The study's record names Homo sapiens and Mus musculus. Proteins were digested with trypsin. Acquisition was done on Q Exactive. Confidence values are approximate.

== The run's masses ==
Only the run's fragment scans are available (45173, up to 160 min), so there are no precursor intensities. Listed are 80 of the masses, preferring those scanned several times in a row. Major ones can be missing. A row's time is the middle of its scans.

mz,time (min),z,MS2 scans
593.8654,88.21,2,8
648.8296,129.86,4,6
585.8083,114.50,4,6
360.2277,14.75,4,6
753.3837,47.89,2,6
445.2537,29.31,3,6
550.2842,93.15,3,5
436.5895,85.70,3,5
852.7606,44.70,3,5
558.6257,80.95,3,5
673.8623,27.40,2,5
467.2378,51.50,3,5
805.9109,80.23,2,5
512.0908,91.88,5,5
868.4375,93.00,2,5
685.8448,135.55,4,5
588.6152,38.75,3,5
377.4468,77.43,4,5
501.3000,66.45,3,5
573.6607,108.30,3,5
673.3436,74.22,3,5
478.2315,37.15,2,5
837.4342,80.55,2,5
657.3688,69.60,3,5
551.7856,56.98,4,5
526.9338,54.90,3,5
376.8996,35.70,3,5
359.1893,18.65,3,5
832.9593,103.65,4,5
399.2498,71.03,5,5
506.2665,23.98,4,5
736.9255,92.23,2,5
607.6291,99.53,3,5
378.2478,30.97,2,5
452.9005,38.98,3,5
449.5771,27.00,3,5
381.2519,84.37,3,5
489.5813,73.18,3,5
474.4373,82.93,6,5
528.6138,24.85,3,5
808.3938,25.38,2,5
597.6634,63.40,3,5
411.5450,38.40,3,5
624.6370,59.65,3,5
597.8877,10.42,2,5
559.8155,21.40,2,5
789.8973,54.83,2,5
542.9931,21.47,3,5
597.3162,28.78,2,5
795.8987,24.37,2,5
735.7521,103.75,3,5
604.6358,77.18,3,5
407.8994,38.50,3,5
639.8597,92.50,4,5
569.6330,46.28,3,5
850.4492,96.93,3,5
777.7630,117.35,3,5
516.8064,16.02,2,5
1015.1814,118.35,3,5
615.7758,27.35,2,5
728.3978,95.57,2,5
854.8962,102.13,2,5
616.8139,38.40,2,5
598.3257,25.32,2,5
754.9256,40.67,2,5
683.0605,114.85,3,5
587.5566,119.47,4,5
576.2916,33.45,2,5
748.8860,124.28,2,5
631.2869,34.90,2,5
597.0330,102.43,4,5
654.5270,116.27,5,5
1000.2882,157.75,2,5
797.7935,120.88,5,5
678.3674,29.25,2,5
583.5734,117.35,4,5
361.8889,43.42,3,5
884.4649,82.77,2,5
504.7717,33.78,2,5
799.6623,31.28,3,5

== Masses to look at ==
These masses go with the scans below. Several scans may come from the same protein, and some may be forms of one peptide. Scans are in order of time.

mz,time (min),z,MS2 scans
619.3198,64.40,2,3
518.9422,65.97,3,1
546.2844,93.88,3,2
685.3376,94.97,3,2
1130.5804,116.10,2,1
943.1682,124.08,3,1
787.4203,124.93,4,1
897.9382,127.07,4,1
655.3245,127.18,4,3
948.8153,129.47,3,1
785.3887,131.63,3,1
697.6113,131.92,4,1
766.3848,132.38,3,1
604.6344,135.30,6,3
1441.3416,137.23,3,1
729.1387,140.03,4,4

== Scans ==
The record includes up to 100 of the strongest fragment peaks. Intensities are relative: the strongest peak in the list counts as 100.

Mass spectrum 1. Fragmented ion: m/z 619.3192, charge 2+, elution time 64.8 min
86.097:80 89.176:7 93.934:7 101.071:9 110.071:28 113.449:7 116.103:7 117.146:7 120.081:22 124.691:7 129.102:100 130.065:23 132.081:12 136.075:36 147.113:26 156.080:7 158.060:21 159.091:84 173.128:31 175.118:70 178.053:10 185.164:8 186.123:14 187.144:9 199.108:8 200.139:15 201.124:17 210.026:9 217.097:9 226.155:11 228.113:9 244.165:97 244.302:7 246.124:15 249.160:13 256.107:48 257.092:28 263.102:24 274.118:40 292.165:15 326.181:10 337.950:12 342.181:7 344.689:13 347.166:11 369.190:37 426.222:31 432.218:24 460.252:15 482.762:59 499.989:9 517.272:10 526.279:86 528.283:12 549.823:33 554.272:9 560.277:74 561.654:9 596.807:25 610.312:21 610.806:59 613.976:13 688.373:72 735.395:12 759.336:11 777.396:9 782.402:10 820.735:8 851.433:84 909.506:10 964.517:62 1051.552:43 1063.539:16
Fragment annotation: {"Imm-L/I": 86.097, "Imm-Q": 101.071, "Imm-Y": 136.075, "Imm-W": 159.091, "int(SL-28)": 173.128, "y1": 175.118, "int(SL)": 201.124, "a2": 246.124, "b2-18": 256.107, "b2": 274.118, "int(YK)": 292.165, "y5(2+)": 344.689, "b3-18": 369.190, "y6(2+)": 426.222, "y3": 432.218, "y7(2+)": 482.762, "y8-18(2+)": 517.272, "y8(2+)": 526.279, "y4": 560.277, "prec-18(2+)": 610.312, "prec-17(2+)": 610.806, "y5": 688.373, "y6": 851.433, "y7": 964.517, "y8": 1051.552}
Call: WSLYKQQER 99%
Source protein: Large ribosomal subunit protein mL40 (MRPL40, Q9NQ50)

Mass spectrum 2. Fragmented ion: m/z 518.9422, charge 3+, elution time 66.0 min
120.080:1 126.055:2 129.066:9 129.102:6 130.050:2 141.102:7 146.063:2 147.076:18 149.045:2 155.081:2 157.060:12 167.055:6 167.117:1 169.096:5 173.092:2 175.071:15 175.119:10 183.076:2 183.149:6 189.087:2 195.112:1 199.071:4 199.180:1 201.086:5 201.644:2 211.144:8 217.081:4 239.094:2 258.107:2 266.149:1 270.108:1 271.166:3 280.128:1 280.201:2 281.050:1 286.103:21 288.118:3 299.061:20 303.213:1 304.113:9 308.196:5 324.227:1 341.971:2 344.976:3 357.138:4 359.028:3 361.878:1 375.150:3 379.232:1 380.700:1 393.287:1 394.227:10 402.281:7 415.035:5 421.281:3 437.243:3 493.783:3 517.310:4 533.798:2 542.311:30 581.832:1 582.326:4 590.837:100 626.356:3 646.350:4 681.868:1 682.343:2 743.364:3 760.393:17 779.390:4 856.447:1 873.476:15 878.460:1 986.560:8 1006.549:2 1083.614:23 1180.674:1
Fragment annotation: {"y1": 175.119, "a2": 199.180, "int(IIP)": 324.227, "b6(2+)": 380.700, "b7(2+)": 437.243, "b8(2+)": 493.783, "b9-17(2+)": 533.798, "b9(2+)": 542.311, "y5": 682.343, "b6-17": 743.364, "b6": 760.393, "b7-17": 856.447, "b7": 873.476, "b8": 986.560, "b9": 1083.614}
Call: IIM[Oxidation]KEEIIPC[Carbamidomethyl]HR 90%
Source protein: Kelch repeat and BTB domain-containing protein 3 (Kbtbd3, Q8BHI4, Mus musculus)

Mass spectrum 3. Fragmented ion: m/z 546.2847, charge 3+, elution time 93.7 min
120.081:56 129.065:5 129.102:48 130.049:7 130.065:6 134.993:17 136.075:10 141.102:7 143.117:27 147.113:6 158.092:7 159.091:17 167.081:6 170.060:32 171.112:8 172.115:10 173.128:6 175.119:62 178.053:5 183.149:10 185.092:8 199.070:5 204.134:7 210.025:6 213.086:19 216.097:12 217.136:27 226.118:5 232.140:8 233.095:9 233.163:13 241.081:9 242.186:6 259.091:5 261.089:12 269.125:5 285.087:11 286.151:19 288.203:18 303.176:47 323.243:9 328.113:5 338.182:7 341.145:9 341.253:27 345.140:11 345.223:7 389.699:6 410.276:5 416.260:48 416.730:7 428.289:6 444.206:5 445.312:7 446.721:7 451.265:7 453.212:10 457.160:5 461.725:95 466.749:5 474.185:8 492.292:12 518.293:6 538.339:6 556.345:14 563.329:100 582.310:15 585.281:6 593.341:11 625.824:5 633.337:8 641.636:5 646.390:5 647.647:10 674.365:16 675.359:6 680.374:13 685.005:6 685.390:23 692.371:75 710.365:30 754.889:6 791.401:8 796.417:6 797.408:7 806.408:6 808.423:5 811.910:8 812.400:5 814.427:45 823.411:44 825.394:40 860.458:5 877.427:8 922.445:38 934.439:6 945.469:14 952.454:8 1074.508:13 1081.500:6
Fragment annotation: {"Imm-F": 120.081, "y1-17": 158.092, "y1": 175.119, "int(SQ)": 216.097, "int(EM-28)": 233.095, "int(EE-18)": 241.081, "b2": 242.186, "int(EE)": 259.091, "int(EM)": 261.089, "y2-17": 286.151, "y2": 303.176, "b3-18": 323.243, "b3": 341.253, "int(SQE)": 345.140, "b4-18": 410.276, "y3": 416.260, "b4": 428.289, "int(VSQE)": 444.206, "int(SQEE)": 474.185, "b5-18": 538.339, "b5": 556.345, "y4": 563.329, "y5-18": 674.365, "b6": 685.390, "y5": 692.371, "b7-18": 796.417, "b7-17": 797.408, "b7": 814.427, "y6": 823.411, "y7-18": 934.439, "b8": 945.469, "y7": 952.454, "b9": 1074.508, "y8": 1081.500}
Call: KLVSQEEMEFIQR 99%
Source protein: Alpha-ketoglutarate dehydrogenase component 4 (KGD4, P82909)

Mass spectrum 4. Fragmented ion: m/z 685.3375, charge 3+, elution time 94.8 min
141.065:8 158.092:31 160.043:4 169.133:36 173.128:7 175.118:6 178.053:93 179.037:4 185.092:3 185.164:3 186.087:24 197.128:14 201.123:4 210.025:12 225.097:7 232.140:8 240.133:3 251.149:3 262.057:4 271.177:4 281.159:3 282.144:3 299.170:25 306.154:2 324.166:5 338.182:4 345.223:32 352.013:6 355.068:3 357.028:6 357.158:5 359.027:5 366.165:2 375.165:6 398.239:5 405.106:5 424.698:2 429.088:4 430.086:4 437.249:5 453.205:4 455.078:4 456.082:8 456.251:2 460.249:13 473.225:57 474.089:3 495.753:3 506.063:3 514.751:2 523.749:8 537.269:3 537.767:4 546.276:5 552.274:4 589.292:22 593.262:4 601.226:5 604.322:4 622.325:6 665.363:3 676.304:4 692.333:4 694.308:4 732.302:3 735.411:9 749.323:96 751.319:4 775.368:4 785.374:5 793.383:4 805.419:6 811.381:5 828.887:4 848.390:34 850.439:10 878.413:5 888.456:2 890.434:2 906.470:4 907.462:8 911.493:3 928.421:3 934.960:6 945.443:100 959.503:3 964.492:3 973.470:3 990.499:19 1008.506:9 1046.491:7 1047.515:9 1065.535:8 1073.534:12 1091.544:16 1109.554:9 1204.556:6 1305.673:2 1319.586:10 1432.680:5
Fragment annotation: {"a2": 158.092, "int(PV-28)": 169.133, "y1": 175.118, "b2": 186.087, "int(PV)": 197.128, "int(SH)": 225.097, "y2": 232.140, "int(HL)": 251.149, "a3": 271.177, "b3-18": 281.159, "b3-17": 282.144, "b3": 299.170, "int(VSH-18)": 306.154, "int(VSH)": 324.166, "int(SHL)": 338.182, "y3": 345.223, "int(PVC[Carbamidomethyl])": 357.158, "y6(2+)": 375.165, "b4": 398.239, "int(C[Carbamidomethyl]ED)": 405.106, "y7(2+)": 424.698, "int(LVSH)": 437.249, "int(SHLD)": 453.205, "y4": 460.249, "y8(2+)": 473.225, "b10-18(2+)": 495.753, "y9(2+)": 523.749, "b11-18(2+)": 546.276, "y5": 589.292, "int(PVC[Carbamidomethyl]ED)": 601.226, "b6-18": 604.322, "b6": 622.325, "y6-17": 732.302, "b7": 735.411, "y6": 749.323, "y14(2+)": 785.374, "y15(2+)": 828.887, "y7": 848.390, "b8": 850.439, "y16(2+)": 878.413, "b9-17": 890.434, "b9": 907.462, "y8-17": 928.421, "y17(2+)": 934.960, "y8": 945.443, "b10-18": 990.499, "b10": 1008.506, "y9": 1046.491, "b11-18": 1091.544, "b11": 1109.554, "y11": 1204.556, "b13": 1305.673, "y12": 1319.586, "y13": 1432.680}
Call: NALVSHLDGTTPVC[Carbamidomethyl]EDIGR 99%
Source protein: Cytochrome b-c1 complex subunit 1, mitochondrial (UQCRC1, P31930)

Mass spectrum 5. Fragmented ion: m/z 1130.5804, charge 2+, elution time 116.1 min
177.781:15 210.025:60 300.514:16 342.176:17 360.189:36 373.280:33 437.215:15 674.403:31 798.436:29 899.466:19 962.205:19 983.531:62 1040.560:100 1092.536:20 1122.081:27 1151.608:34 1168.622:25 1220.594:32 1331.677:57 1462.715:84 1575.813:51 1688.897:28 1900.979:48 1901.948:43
Fragment annotation: {"b4-18": 342.176, "b4": 360.189, "y3": 373.280, "y6": 674.403, "b8": 798.436, "y9": 983.531, "y10": 1040.560, "b10": 1092.536, "prec-17(2+)": 1122.081, "y11-17": 1151.608, "y11": 1168.622, "b11": 1220.594, "y12": 1331.677, "y13": 1462.715, "y14": 1575.813, "y15": 1688.897, "y17": 1900.979}
Call: GSKSPDLLMYQGPPDTAEIIK 99%
Source protein: Alpha-ketoglutarate dehydrogenase component 4 (KGD4, P82909)

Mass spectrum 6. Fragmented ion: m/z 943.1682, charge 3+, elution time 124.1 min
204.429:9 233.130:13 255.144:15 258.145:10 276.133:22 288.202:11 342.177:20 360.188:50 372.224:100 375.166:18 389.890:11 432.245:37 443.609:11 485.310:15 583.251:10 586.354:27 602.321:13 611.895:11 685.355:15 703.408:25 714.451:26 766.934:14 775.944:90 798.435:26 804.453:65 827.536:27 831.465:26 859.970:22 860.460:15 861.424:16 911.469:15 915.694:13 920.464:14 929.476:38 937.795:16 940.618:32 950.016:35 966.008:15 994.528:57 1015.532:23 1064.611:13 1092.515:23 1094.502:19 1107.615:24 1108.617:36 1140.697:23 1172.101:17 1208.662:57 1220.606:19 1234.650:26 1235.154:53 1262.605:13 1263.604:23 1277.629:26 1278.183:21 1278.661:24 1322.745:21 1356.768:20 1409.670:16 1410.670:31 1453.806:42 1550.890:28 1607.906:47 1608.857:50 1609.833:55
Compared with scan 5, the neutral mass is about 567.34 Da heavier. Recurring here: scan 5's b4, b8 and b11. Shifted by that mass: that scan's y3 to 940.618 (y8 here), y9 to 1550.890 (y14 here), y10 to 1607.906 (y15 here).
Fragment annotation: {"b3-18": 255.144, "y2-17": 258.145, "b4-18": 342.177, "b4": 360.188, "y3": 372.224, "y4": 485.310, "y5": 586.354, "b7": 685.355, "y6": 714.451, "y14-18(2+)": 766.934, "y14(2+)": 775.944, "b8": 798.435, "y15(2+)": 804.453, "y7": 827.536, "y16-17(2+)": 859.970, "b9-18": 911.469, "b9": 929.476, "y8": 940.618, "y17(2+)": 950.016, "y18(2+)": 1015.532, "y10": 1140.697, "b22(2+)": 1172.101, "b11": 1220.606, "y22(2+)": 1234.650, "y22(2+) isotope": 1235.154, "b12": 1277.629, "y23(2+)": 1278.183, "y12": 1356.768, "y13": 1453.806, "y14": 1550.890, "y15": 1607.906}
Call: GSKSPDLLMYQGPPDTAEIIKTLPQK 99%
Source protein: Alpha-ketoglutarate dehydrogenase component 4 (KGD4, P82909)
Probable co-eluting peptide: YPNVFGIGDC[Carbamidomethyl]TNLPTSK, 2+, precursor 941.96. Ions: b3 375.166, y4 432.245, y12 1262.605, y13 1409.670

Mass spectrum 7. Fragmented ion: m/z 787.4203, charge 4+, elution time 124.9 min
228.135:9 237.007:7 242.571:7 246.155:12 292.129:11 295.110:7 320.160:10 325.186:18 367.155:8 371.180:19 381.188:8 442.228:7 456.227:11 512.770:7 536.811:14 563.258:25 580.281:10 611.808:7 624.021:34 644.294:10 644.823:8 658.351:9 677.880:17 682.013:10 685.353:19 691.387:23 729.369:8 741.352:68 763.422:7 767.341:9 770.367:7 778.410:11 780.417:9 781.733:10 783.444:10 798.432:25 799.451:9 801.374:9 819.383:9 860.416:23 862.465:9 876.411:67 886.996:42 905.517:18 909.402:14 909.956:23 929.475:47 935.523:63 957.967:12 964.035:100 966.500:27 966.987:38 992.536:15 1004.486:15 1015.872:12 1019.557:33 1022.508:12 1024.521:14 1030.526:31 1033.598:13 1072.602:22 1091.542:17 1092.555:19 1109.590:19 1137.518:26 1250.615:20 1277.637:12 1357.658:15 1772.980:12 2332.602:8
Against scan 6, the neutral mass is about 319.17 Da heavier. Recurring here: scan 6's b7, b8 and b9. Shifted by that mass, divided by the ion's charge: scan 6's y3 to 691.387 (y5 here), y5 to 905.517 (y7 here), y6 to 1033.598 (y8 here), y13 to 1772.980 (y15 here), y14(2+) to 935.523 (y16(2+) here).
Fragment annotation: {"y16(3+)": 624.021, "b7": 685.353, "y5": 691.387, "b8-18": 780.417, "b22(3+)": 781.733, "b8": 798.432, "y15(2+)": 886.996, "y7": 905.517, "b9": 929.475, "y16(2+)": 935.523, "y17(2+)": 964.035, "y18-17(2+)": 1019.557, "y8": 1033.598, "y19(2+)": 1109.590, "b13-17": 1357.658, "y15": 1772.980}
Call: GSKSPDLLMYQGPPDTAEIIKTLPQKYR 90%
Source protein: Alpha-ketoglutarate dehydrogenase component 4 (KGD4, P82909)

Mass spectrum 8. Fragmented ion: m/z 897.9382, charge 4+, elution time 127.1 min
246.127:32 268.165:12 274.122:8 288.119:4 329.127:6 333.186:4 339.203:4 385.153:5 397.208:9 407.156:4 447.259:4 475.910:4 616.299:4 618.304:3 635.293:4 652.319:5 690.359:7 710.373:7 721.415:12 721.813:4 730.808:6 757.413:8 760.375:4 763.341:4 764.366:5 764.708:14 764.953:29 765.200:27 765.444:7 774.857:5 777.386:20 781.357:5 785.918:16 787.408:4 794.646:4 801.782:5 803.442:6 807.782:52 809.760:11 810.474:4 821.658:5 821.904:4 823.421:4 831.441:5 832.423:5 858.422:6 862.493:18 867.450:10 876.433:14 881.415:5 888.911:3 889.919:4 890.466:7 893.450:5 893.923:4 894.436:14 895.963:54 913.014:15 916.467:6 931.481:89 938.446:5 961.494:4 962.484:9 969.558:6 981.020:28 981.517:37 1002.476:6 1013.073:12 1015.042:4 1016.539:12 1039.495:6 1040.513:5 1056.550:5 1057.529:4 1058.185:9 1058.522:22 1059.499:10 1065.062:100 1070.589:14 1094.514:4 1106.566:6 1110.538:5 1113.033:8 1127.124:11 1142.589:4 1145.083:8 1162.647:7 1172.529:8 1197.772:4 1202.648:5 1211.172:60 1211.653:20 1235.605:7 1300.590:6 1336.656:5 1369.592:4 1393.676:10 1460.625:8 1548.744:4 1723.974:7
Fragment annotation: {"int(PAV)": 268.165, "int(C[Carbamidomethyl]PA)": 329.127, "int(QLP)": 339.203, "b3-18": 385.153, "int(GPIE)": 397.208, "int(YDQ)": 407.156, "y19(3+)": 710.373, "y5": 721.415, "b11-18(2+)": 721.813, "b11(2+)": 730.808, "y12(2+)": 757.413, "b6-18": 763.341, "b6": 781.357, "y13(2+)": 785.918, "y14(2+)": 867.450, "b7-18": 876.433, "prec-18(4+)": 893.450, "b7": 894.436, "y15(2+)": 895.963, "y7-17": 916.467, "y16(2+)": 931.481, "y17(2+)": 981.020, "y17(2+) isotope": 981.517, "y18(2+)": 1016.539, "b8-18": 1039.495, "y19-17(2+)": 1056.550, "y19(2+)": 1065.062, "y20(2+)": 1145.083, "b9": 1172.529, "b10": 1300.590, "b11": 1460.625}
Call: EIC[Carbamidomethyl]SKYIYDQC[Carbamidomethyl]PAVAGYGPIEQLPDYNRIR 90%
Source protein: Cytochrome b-c1 complex subunit 1, mitochondrial (UQCRC1, P31930)

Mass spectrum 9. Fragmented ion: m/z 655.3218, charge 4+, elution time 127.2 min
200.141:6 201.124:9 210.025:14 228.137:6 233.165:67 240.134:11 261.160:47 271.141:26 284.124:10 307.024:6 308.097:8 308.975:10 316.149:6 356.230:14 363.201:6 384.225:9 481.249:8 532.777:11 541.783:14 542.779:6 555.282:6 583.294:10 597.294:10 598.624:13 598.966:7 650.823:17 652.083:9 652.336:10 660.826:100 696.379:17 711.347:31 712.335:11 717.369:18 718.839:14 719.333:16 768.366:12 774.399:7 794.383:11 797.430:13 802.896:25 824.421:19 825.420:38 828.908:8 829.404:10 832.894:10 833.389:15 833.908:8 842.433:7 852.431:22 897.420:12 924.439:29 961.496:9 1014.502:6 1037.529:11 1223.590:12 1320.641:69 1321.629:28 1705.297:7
Fragment annotation: {"int(VES)": 316.149, "y3": 363.201, "y8(2+)": 481.249, "b10-18(2+)": 532.777, "b10(2+)": 541.783, "b6": 583.294, "y5": 597.294, "b17(3+)": 598.624, "prec-17(4+)": 650.823, "b7": 696.379, "y6": 711.347, "y13(2+)": 718.839, "y14(2+)": 768.366, "a8": 797.430, "y7": 824.421, "b8": 825.420, "b16(2+)": 828.908, "b16(2+) isotope": 829.404, "y15(2+)": 832.894, "y15(2+) isotope": 833.389, "b17(2+)": 897.420, "y8": 961.496, "y9-18": 1014.502, "b20-18(2+)": 1037.529}
Call: NRPGSALEKEVESMGAHLNAYSTR with an M+1 precursor 80%
Source protein: Cytochrome b-c1 complex subunit 1, mitochondrial (UQCRC1, P31930), if the peptide is right

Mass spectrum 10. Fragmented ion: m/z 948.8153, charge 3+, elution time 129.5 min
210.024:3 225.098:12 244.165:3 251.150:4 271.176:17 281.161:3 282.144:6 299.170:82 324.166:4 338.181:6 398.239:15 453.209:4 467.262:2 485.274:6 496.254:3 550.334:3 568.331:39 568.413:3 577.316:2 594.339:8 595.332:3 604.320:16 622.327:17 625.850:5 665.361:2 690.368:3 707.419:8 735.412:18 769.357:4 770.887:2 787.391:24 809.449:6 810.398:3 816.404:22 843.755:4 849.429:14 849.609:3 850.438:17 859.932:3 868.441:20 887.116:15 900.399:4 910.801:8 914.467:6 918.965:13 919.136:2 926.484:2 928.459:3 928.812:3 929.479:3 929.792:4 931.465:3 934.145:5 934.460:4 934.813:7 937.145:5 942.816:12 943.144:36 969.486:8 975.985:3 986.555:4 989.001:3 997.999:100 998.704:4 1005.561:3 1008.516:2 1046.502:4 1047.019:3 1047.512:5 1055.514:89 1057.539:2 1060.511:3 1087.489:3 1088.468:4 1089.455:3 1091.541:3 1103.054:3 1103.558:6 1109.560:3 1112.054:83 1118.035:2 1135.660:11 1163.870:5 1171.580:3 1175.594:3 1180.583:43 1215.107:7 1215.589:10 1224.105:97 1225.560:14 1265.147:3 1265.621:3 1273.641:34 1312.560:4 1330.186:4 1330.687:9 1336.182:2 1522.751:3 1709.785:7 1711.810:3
Against scan 4, the neutral mass is about 790.43 Da heavier. Shared peaks include scan 4's b3, b4, b6, b7, b8, b10 and b11. Shifted by that mass, divided by the ion's charge: that scan's y3 to 1135.660 (y10 here), y8(2+) to 868.441 (y15(2+) here), y9(2+) to 918.965 (y16(2+) here), y14(2+) to 1180.583 (y21(2+) here), y15(2+) to 1224.105 (y22(2+) here).
Fragment annotation: {"int(SH)": 225.098, "int(HL)": 251.150, "a3": 271.176, "b3-18": 281.161, "b3-17": 282.144, "b3": 299.170, "int(VSH)": 324.166, "int(SHL)": 338.181, "b4": 398.239, "int(SHLD)": 453.209, "b5-18": 467.262, "b5": 485.274, "y4": 496.254, "y10(2+)": 568.331, "a6": 594.339, "b6-18": 604.320, "b6": 622.327, "y11(2+)": 625.850, "y12(2+)": 690.368, "a7": 707.419, "b7": 735.412, "y7": 809.449, "y23(3+)": 849.429, "b8": 850.438, "y15-17(2+)": 859.932, "y15(2+)": 868.441, "y24(3+)": 887.116, "y25(3+)": 910.801, "y16(2+)": 918.965, "prec-18(3+)": 942.816, "prec-17(3+)": 943.144, "y17(2+)": 969.486, "y18-18(2+)": 989.001, "y18(2+)": 997.999, "y9-17": 1005.561, "b10": 1008.516, "y19-18(2+)": 1046.502, "y19(2+)": 1055.514, "b11-18": 1091.541, "y20-18(2+)": 1103.054, "y20-17(2+)": 1103.558, "b11": 1109.560, "y20(2+)": 1112.054, "y10": 1135.660, "y21-18(2+)": 1171.580, "y21(2+)": 1180.583, "y22-18(2+)": 1215.107, "y22-17(2+)": 1215.589, "y22(2+)": 1224.105, "y23(2+)": 1273.641, "y24(2+)": 1330.186, "y24(2+) isotope": 1330.687, "y13-17": 1522.751, "b16": 1709.785}
Call: NALVSHLDGTTPVC[Carbamidomethyl]EDIGRSLLTYGR 99%
Source protein: Cytochrome b-c1 complex subunit 1, mitochondrial (UQCRC1, P31930)

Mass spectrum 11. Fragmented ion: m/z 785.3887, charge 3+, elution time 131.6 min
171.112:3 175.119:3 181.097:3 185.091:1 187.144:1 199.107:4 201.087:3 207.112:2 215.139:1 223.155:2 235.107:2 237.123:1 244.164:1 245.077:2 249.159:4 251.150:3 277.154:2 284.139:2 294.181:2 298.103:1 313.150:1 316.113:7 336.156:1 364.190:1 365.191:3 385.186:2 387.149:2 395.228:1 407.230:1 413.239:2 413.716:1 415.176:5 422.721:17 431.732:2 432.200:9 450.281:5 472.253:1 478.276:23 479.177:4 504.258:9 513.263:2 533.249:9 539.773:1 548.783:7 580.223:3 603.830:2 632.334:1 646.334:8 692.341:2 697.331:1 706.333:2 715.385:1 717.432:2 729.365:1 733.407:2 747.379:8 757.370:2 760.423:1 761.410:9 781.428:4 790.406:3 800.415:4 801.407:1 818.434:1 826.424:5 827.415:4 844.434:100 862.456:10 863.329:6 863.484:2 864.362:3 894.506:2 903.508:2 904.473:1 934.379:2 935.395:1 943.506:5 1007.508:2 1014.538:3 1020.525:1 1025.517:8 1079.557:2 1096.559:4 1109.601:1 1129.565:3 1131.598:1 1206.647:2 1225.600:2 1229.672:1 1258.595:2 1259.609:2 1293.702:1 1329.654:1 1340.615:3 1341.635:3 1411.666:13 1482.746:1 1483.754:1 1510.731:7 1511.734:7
Fragment annotation: {"int(LG)": 171.112, "y1": 175.119, "int(PT-18)": 181.097, "int(TL-28)": 187.144, "int(PT)": 199.107, "int(AE)": 201.087, "int(YA-28)": 207.112, "int(TL)": 215.139, "a2": 223.155, "int(YA)": 235.107, "int(ED)": 245.077, "b2": 251.150, "int(PW)": 284.139, "int(AED-18)": 298.103, "int(AED)": 316.113, "int(TYA)": 336.156, "b4": 365.191, "int(PWT)": 385.186, "int(AEDA)": 387.149, "int(PTLT)": 413.239, "y7-18(2+)": 413.716, "y3-17": 415.176, "y7(2+)": 422.721, "b8(2+)": 431.732, "y3": 432.200, "a5": 450.281, "y8(2+)": 472.253, "b5": 478.276, "int(YAED)": 479.177, "b9-18(2+)": 504.258, "b9(2+)": 513.263, "y4": 533.249, "b10-18(2+)": 539.773, "b10(2+)": 548.783, "y5": 646.334, "b13-18(2+)": 697.331, "b13(2+)": 706.333, "y6-18": 729.365, "y6": 747.379, "b7": 761.410, "y7-18": 826.424, "y7-17": 827.415, "y7": 844.434, "b8": 862.456, "y8": 943.506, "b9-18": 1007.508, "y9": 1014.538, "b9": 1025.517, "b10": 1096.559, "y10": 1129.565, "b11": 1225.600, "y11": 1258.595, "y11 isotope": 1259.609, "y12": 1329.654, "b12": 1340.615, "b13": 1411.666, "b14": 1510.731, "b14 isotope": 1511.734}
Call: HLGGIPWTYAEDAVPTLTPC[Carbamidomethyl]R 99%
Source protein: Cytochrome b-c1 complex subunit 1, mitochondrial (UQCRC1, P31930)

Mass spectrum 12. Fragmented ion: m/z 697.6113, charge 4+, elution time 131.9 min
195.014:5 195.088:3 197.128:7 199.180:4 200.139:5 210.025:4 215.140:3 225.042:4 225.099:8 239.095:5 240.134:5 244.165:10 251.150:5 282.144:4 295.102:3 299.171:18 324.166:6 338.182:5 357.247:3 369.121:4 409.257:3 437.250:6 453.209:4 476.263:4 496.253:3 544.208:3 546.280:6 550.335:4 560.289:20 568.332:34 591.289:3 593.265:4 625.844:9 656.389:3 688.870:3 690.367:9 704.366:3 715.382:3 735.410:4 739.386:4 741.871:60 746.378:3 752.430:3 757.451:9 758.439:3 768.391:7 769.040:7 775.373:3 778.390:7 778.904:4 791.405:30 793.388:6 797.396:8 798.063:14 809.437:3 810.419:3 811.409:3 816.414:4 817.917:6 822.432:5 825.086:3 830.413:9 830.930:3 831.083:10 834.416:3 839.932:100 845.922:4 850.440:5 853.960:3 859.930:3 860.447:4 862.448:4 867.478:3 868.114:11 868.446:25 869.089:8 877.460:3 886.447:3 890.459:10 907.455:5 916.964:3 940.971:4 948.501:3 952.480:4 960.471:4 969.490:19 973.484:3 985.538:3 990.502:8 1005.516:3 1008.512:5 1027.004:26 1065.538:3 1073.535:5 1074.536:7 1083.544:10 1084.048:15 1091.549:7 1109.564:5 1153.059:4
Compared with scan 10, the neutral mass is about 57.01 Da lighter. The peaks in common include scan 10's b7, b8, b10, b11, y4, y10(2+), y11(2+) and y12(2+). Shifted by that mass, divided by the ion's charge: scan 10's y15(2+) to 839.932, y16(2+) to 890.459, y17(2+) to 940.971, y18(2+) to 969.490, y19(2+) to 1027.004.
Fragment annotation: {"int(PV)": 197.128, "int(LT)": 215.140, "int(SH)": 225.099, "int(HL)": 251.150, "b3-17": 282.144, "b3": 299.171, "int(VSH)": 324.166, "int(SHL)": 338.182, "int(LVSH)": 437.250, "int(SHLD)": 453.209, "y4": 496.253, "int(PVCED)": 544.208, "b11-18(2+)": 546.280, "y15(3+)": 560.289, "y10(2+)": 568.332, "y11(2+)": 625.844, "y12(2+)": 690.367, "b7": 735.410, "y13(2+)": 741.871, "y21(3+)": 768.391, "y14(2+)": 791.405, "y22(3+)": 797.396, "y23(3+)": 830.413, "y15-18(2+)": 830.930, "y15(2+)": 839.932, "b8": 850.440, "y24(3+)": 868.114, "y24(3+) isotope": 868.446, "y16(2+)": 890.459, "b9": 907.455, "y17(2+)": 940.971, "y18(2+)": 969.490, "b10-18": 990.502, "b10": 1008.512, "y19(2+)": 1027.004, "y20-18(2+)": 1074.536, "y20(2+)": 1083.544, "y20(2+) isotope": 1084.048, "b11-18": 1091.549, "b11": 1109.564}
Call: NALVSHLDGTTPVCEDIGRSLLTYGR 99%
Source protein: Cytochrome b-c1 complex subunit 1, mitochondrial (UQCRC1, P31930)

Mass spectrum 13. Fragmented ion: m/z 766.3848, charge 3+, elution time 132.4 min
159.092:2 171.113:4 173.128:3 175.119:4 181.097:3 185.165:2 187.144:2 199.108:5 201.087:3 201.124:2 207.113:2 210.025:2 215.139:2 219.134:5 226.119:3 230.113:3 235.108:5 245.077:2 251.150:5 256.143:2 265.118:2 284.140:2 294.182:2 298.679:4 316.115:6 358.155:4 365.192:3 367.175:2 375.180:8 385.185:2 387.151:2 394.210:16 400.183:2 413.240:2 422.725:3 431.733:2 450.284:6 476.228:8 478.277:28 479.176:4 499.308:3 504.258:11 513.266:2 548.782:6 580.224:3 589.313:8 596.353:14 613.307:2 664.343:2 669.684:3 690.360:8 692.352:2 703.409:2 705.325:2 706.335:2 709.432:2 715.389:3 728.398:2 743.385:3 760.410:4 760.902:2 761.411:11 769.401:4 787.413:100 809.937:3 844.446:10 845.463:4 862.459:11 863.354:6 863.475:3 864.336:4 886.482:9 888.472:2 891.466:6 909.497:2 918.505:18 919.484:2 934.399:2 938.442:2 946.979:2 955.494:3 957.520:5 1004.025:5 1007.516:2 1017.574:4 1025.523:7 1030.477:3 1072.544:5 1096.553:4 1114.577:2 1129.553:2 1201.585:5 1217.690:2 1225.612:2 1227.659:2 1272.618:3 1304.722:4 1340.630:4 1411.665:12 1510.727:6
Compared with scan 11, the neutral mass is about 57.01 Da lighter. The peaks in common include scan 11's b10, b10(2+), b11, b12, b13, b13(2+), b14 and y1. Shifted by that mass: scan 11's y3 to 375.180, y4 to 476.228, y5 to 589.313, y6 to 690.360, y7 to 787.413.
Fragment annotation: {"Imm-W": 159.092, "int(LG)": 171.113, "y1": 175.119, "int(PT-18)": 181.097, "int(TL-28)": 187.144, "int(PT)": 199.108, "int(AE)": 201.087, "int(YA-28)": 207.113, "int(TL)": 215.139, "int(YA)": 235.108, "int(ED)": 245.077, "b2": 251.150, "int(PW-28)": 256.143, "int(TY)": 265.118, "int(PW)": 284.140, "int(AED)": 316.115, "y3-17": 358.155, "b4": 365.192, "int(PWT-18)": 367.175, "y3": 375.180, "int(PWT)": 385.185, "int(AEDA)": 387.151, "y7(2+)": 394.210, "int(PTLT)": 413.240, "b8-18(2+)": 422.725, "b8(2+)": 431.733, "a5": 450.284, "y4": 476.228, "b5": 478.277, "int(YAED)": 479.176, "b9-18(2+)": 504.258, "b9(2+)": 513.266, "b10(2+)": 548.782, "y5": 589.313, "b11(2+)": 613.307, "y6": 690.360, "b13(2+)": 706.335, "b7": 761.411, "y7-18": 769.401, "y7": 787.413, "b8-18": 844.446, "b8": 862.459, "y8": 886.482, "y9": 957.520, "b9-18": 1007.516, "b9": 1025.523, "y10": 1072.544, "b10": 1096.553, "y11": 1201.585, "b11": 1225.612, "y12": 1272.618, "b12": 1340.630, "b13": 1411.665, "b14": 1510.727}
Call: HLGGIPWTYAEDAVPTLTPCR 99%
Source protein: Cytochrome b-c1 complex subunit 1, mitochondrial (UQCRC1, P31930)

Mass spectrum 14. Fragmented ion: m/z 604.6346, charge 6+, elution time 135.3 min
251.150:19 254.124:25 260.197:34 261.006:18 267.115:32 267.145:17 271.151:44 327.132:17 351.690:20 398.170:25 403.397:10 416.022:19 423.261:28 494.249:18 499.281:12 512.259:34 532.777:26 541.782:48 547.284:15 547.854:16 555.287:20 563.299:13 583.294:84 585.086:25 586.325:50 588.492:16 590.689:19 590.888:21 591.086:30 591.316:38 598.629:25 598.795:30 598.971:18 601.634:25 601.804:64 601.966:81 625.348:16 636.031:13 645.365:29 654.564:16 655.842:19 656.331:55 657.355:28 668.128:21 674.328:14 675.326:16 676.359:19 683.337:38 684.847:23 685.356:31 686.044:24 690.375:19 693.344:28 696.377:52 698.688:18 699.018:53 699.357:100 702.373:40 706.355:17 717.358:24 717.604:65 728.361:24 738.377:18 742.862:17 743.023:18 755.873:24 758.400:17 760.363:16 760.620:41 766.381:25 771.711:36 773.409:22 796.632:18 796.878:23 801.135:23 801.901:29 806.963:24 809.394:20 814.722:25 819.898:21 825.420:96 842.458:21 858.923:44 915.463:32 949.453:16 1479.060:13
Fragment annotation: {"int(HL)": 251.150, "b2-17": 254.124, "y2": 260.197, "b2": 271.151, "int(YY)": 327.132, "int(AYY)": 398.170, "y3": 423.261, "b5-18": 494.249, "b5": 512.259, "b10-18(2+)": 532.777, "b10(2+)": 541.782, "b6": 583.294, "y4": 586.325, "b11(2+)": 591.316, "b17(3+)": 598.629, "prec-18(6+)": 601.634, "prec-17(6+)": 601.804, "prec-17(6+) isotope": 601.966, "b12(2+)": 655.842, "y16(3+)": 656.331, "y5": 657.355, "b19(3+)": 674.328, "y11(2+)": 684.847, "b7": 696.377, "y18(3+)": 699.018, "b13(2+)": 699.357, "b14-18(2+)": 755.873, "y6": 758.400, "y12(2+)": 766.381, "y20(3+)": 771.711, "y13(2+)": 801.901, "y21(3+)": 814.722, "b16-18(2+)": 819.898, "b8": 825.420, "y14(2+)": 858.923, "y15(2+)": 915.463}
Call: NRPGSALEKEVESMGAHLNAYSTREHTAYYIK 99%
Source protein: Cytochrome b-c1 complex subunit 1, mitochondrial (UQCRC1, P31930)

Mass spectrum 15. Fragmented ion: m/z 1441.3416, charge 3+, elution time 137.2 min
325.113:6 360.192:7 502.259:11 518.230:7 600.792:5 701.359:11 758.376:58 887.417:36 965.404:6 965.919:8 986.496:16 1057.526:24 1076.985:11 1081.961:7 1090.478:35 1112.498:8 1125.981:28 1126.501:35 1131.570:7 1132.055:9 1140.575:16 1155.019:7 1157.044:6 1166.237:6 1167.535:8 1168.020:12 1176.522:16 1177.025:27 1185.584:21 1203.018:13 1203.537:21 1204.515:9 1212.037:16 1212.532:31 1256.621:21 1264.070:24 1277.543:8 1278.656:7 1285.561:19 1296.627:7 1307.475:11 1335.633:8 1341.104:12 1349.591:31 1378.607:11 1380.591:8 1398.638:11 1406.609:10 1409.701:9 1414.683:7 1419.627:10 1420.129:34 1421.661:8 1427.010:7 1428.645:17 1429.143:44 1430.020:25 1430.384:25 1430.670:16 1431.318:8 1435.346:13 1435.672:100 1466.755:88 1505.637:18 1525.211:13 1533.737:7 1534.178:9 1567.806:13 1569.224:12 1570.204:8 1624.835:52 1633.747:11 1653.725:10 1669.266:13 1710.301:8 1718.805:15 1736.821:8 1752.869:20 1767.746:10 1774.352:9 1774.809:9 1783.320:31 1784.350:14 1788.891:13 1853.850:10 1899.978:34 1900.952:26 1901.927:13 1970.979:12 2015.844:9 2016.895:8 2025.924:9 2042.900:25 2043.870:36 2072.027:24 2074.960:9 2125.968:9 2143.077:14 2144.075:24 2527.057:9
Fragment annotation: {"y6": 701.359, "y7": 758.376, "y8": 887.417, "b16(2+)": 965.404, "y9": 986.496, "y10": 1057.526, "b18-17(2+)": 1081.961, "b18(2+)": 1090.478, "b19(2+)": 1125.981, "y22-18(2+)": 1131.570, "y22-17(2+)": 1132.055, "y22(2+)": 1140.575, "b20-18(2+)": 1167.535, "b20-17(2+)": 1168.020, "b20(2+)": 1176.522, "b20(2+) isotope": 1177.025, "y11": 1185.584, "b21-18(2+)": 1203.018, "b21-17(2+)": 1203.537, "b21(2+)": 1212.037, "b21(2+) isotope": 1212.532, "y12": 1256.621, "y24(2+)": 1278.656, "b22(2+)": 1285.561, "b11": 1307.475, "b23-17(2+)": 1341.104, "b23(2+)": 1349.591, "b25-18(2+)": 1419.627, "b25-17(2+)": 1420.129, "b25(2+)": 1428.645, "b25(2+) isotope": 1429.143, "prec-18(3+)": 1435.346, "prec-17(3+)": 1435.672, "y14": 1466.755, "b13": 1505.637, "b27-17(2+)": 1525.211, "b27(2+)": 1533.737, "y15": 1567.806, "b28(2+)": 1569.224, "y16": 1624.835, "y17": 1752.869, "b32-17(2+)": 1774.352, "y18": 1899.978, "y19": 1970.979, "b17": 2042.900, "y20": 2072.027, "y21": 2143.077, "y21 isotope": 2144.075}
Call: EMQENDASMRDVVFNYLHATAFQGTPLAQAVEGPSENVR 98%
Source protein: Cytochrome b-c1 complex subunit 1, mitochondrial (UQCRC1, P31930)

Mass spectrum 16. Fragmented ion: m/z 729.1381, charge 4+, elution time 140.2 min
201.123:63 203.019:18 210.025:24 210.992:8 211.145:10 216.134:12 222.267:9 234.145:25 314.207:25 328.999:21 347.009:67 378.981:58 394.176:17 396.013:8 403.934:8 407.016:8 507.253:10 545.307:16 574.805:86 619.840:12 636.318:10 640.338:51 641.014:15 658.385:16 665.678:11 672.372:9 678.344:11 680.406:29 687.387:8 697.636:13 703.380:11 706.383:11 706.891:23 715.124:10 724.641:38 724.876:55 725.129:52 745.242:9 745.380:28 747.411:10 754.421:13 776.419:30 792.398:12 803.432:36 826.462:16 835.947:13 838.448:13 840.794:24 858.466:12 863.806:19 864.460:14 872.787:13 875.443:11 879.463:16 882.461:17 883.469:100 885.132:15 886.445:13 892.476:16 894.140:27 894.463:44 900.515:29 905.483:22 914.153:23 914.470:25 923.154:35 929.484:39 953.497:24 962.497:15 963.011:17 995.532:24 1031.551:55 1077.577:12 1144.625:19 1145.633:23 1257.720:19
Fragment annotation: {"y2-18": 216.134, "y2": 234.145, "y3": 394.176, "y4": 507.253, "y10(2+)": 574.805, "b10(2+)": 619.840, "y17(3+)": 640.338, "b6": 680.406, "b12-17(2+)": 703.380, "prec-18(4+)": 724.641, "prec-17(4+)": 724.876, "prec-17(4+) isotope": 725.129, "y19(3+)": 745.380, "b13(2+)": 776.419, "y6": 792.398, "y15(2+)": 838.448, "b22(3+)": 840.794, "b15(2+)": 883.469, "b23(3+)": 894.140, "b24(3+)": 923.154, "b17-18(2+)": 953.497, "b17(2+)": 962.497, "b8": 995.532, "y9": 1077.577}
Call: RIPLAEWESRIAEVDASVVREIC[Carbamidomethyl]SK 99%
Source protein: Cytochrome b-c1 complex subunit 1, mitochondrial (UQCRC1, P31930)

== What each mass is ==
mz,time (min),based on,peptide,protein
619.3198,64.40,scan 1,WSLYKQQER,MRPL40
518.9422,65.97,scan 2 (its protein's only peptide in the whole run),IIM[Oxidation]KEEIIPC[Carbamidomethyl]HR,Kbtbd3 (rests on one peptide)
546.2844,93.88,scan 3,KLVSQEEMEFIQR,KGD4
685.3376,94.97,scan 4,NALVSHLDGTTPVC[Carbamidomethyl]EDIGR,UQCRC1
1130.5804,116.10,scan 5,GSKSPDLLMYQGPPDTAEIIK,KGD4
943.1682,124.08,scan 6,GSKSPDLLMYQGPPDTAEIIKTLPQK,KGD4
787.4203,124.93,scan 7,GSKSPDLLMYQGPPDTAEIIKTLPQKYR,KGD4
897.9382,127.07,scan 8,EIC[Carbamidomethyl]SKYIYDQC[Carbamidomethyl]PAVAGYGPIEQLPDYNRIR,UQCRC1
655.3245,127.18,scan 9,NRPGSALEKEVESMGAHLNAYSTR with an M+1 precursor (uncertain),"UQCRC1, if the peptide is right"
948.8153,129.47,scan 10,NALVSHLDGTTPVC[Carbamidomethyl]EDIGRSLLTYGR,UQCRC1
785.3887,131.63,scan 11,HLGGIPWTYAEDAVPTLTPC[Carbamidomethyl]R,UQCRC1
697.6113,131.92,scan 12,NALVSHLDGTTPVCEDIGRSLLTYGR,UQCRC1
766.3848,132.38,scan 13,HLGGIPWTYAEDAVPTLTPCR,UQCRC1
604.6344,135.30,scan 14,NRPGSALEKEVESMGAHLNAYSTREHTAYYIK,UQCRC1
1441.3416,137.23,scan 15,EMQENDASMRDVVFNYLHATAFQGTPLAQAVEGPSENVR,UQCRC1
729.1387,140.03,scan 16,RIPLAEWESRIAEVDASVVREIC[Carbamidomethyl]SK,UQCRC1

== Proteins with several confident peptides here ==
- Scans 3, 5, 6 and 7: 4 peptides of Alpha-ketoglutarate dehydrogenase component 4 (KGD4, P82909). These scans cover residues 58-85 and 87-99 of its 103 residues.
- Scans 4, 8, 10, 11, 12, 13, 14, 15 and 16: 7 peptides of Cytochrome b-c1 complex subunit 1, mitochondrial (UQCRC1, P31930). These scans cover residues 103-134, 171-209, 249-269 and 397-472 of its 480 residues. Scan 9 may belong here too.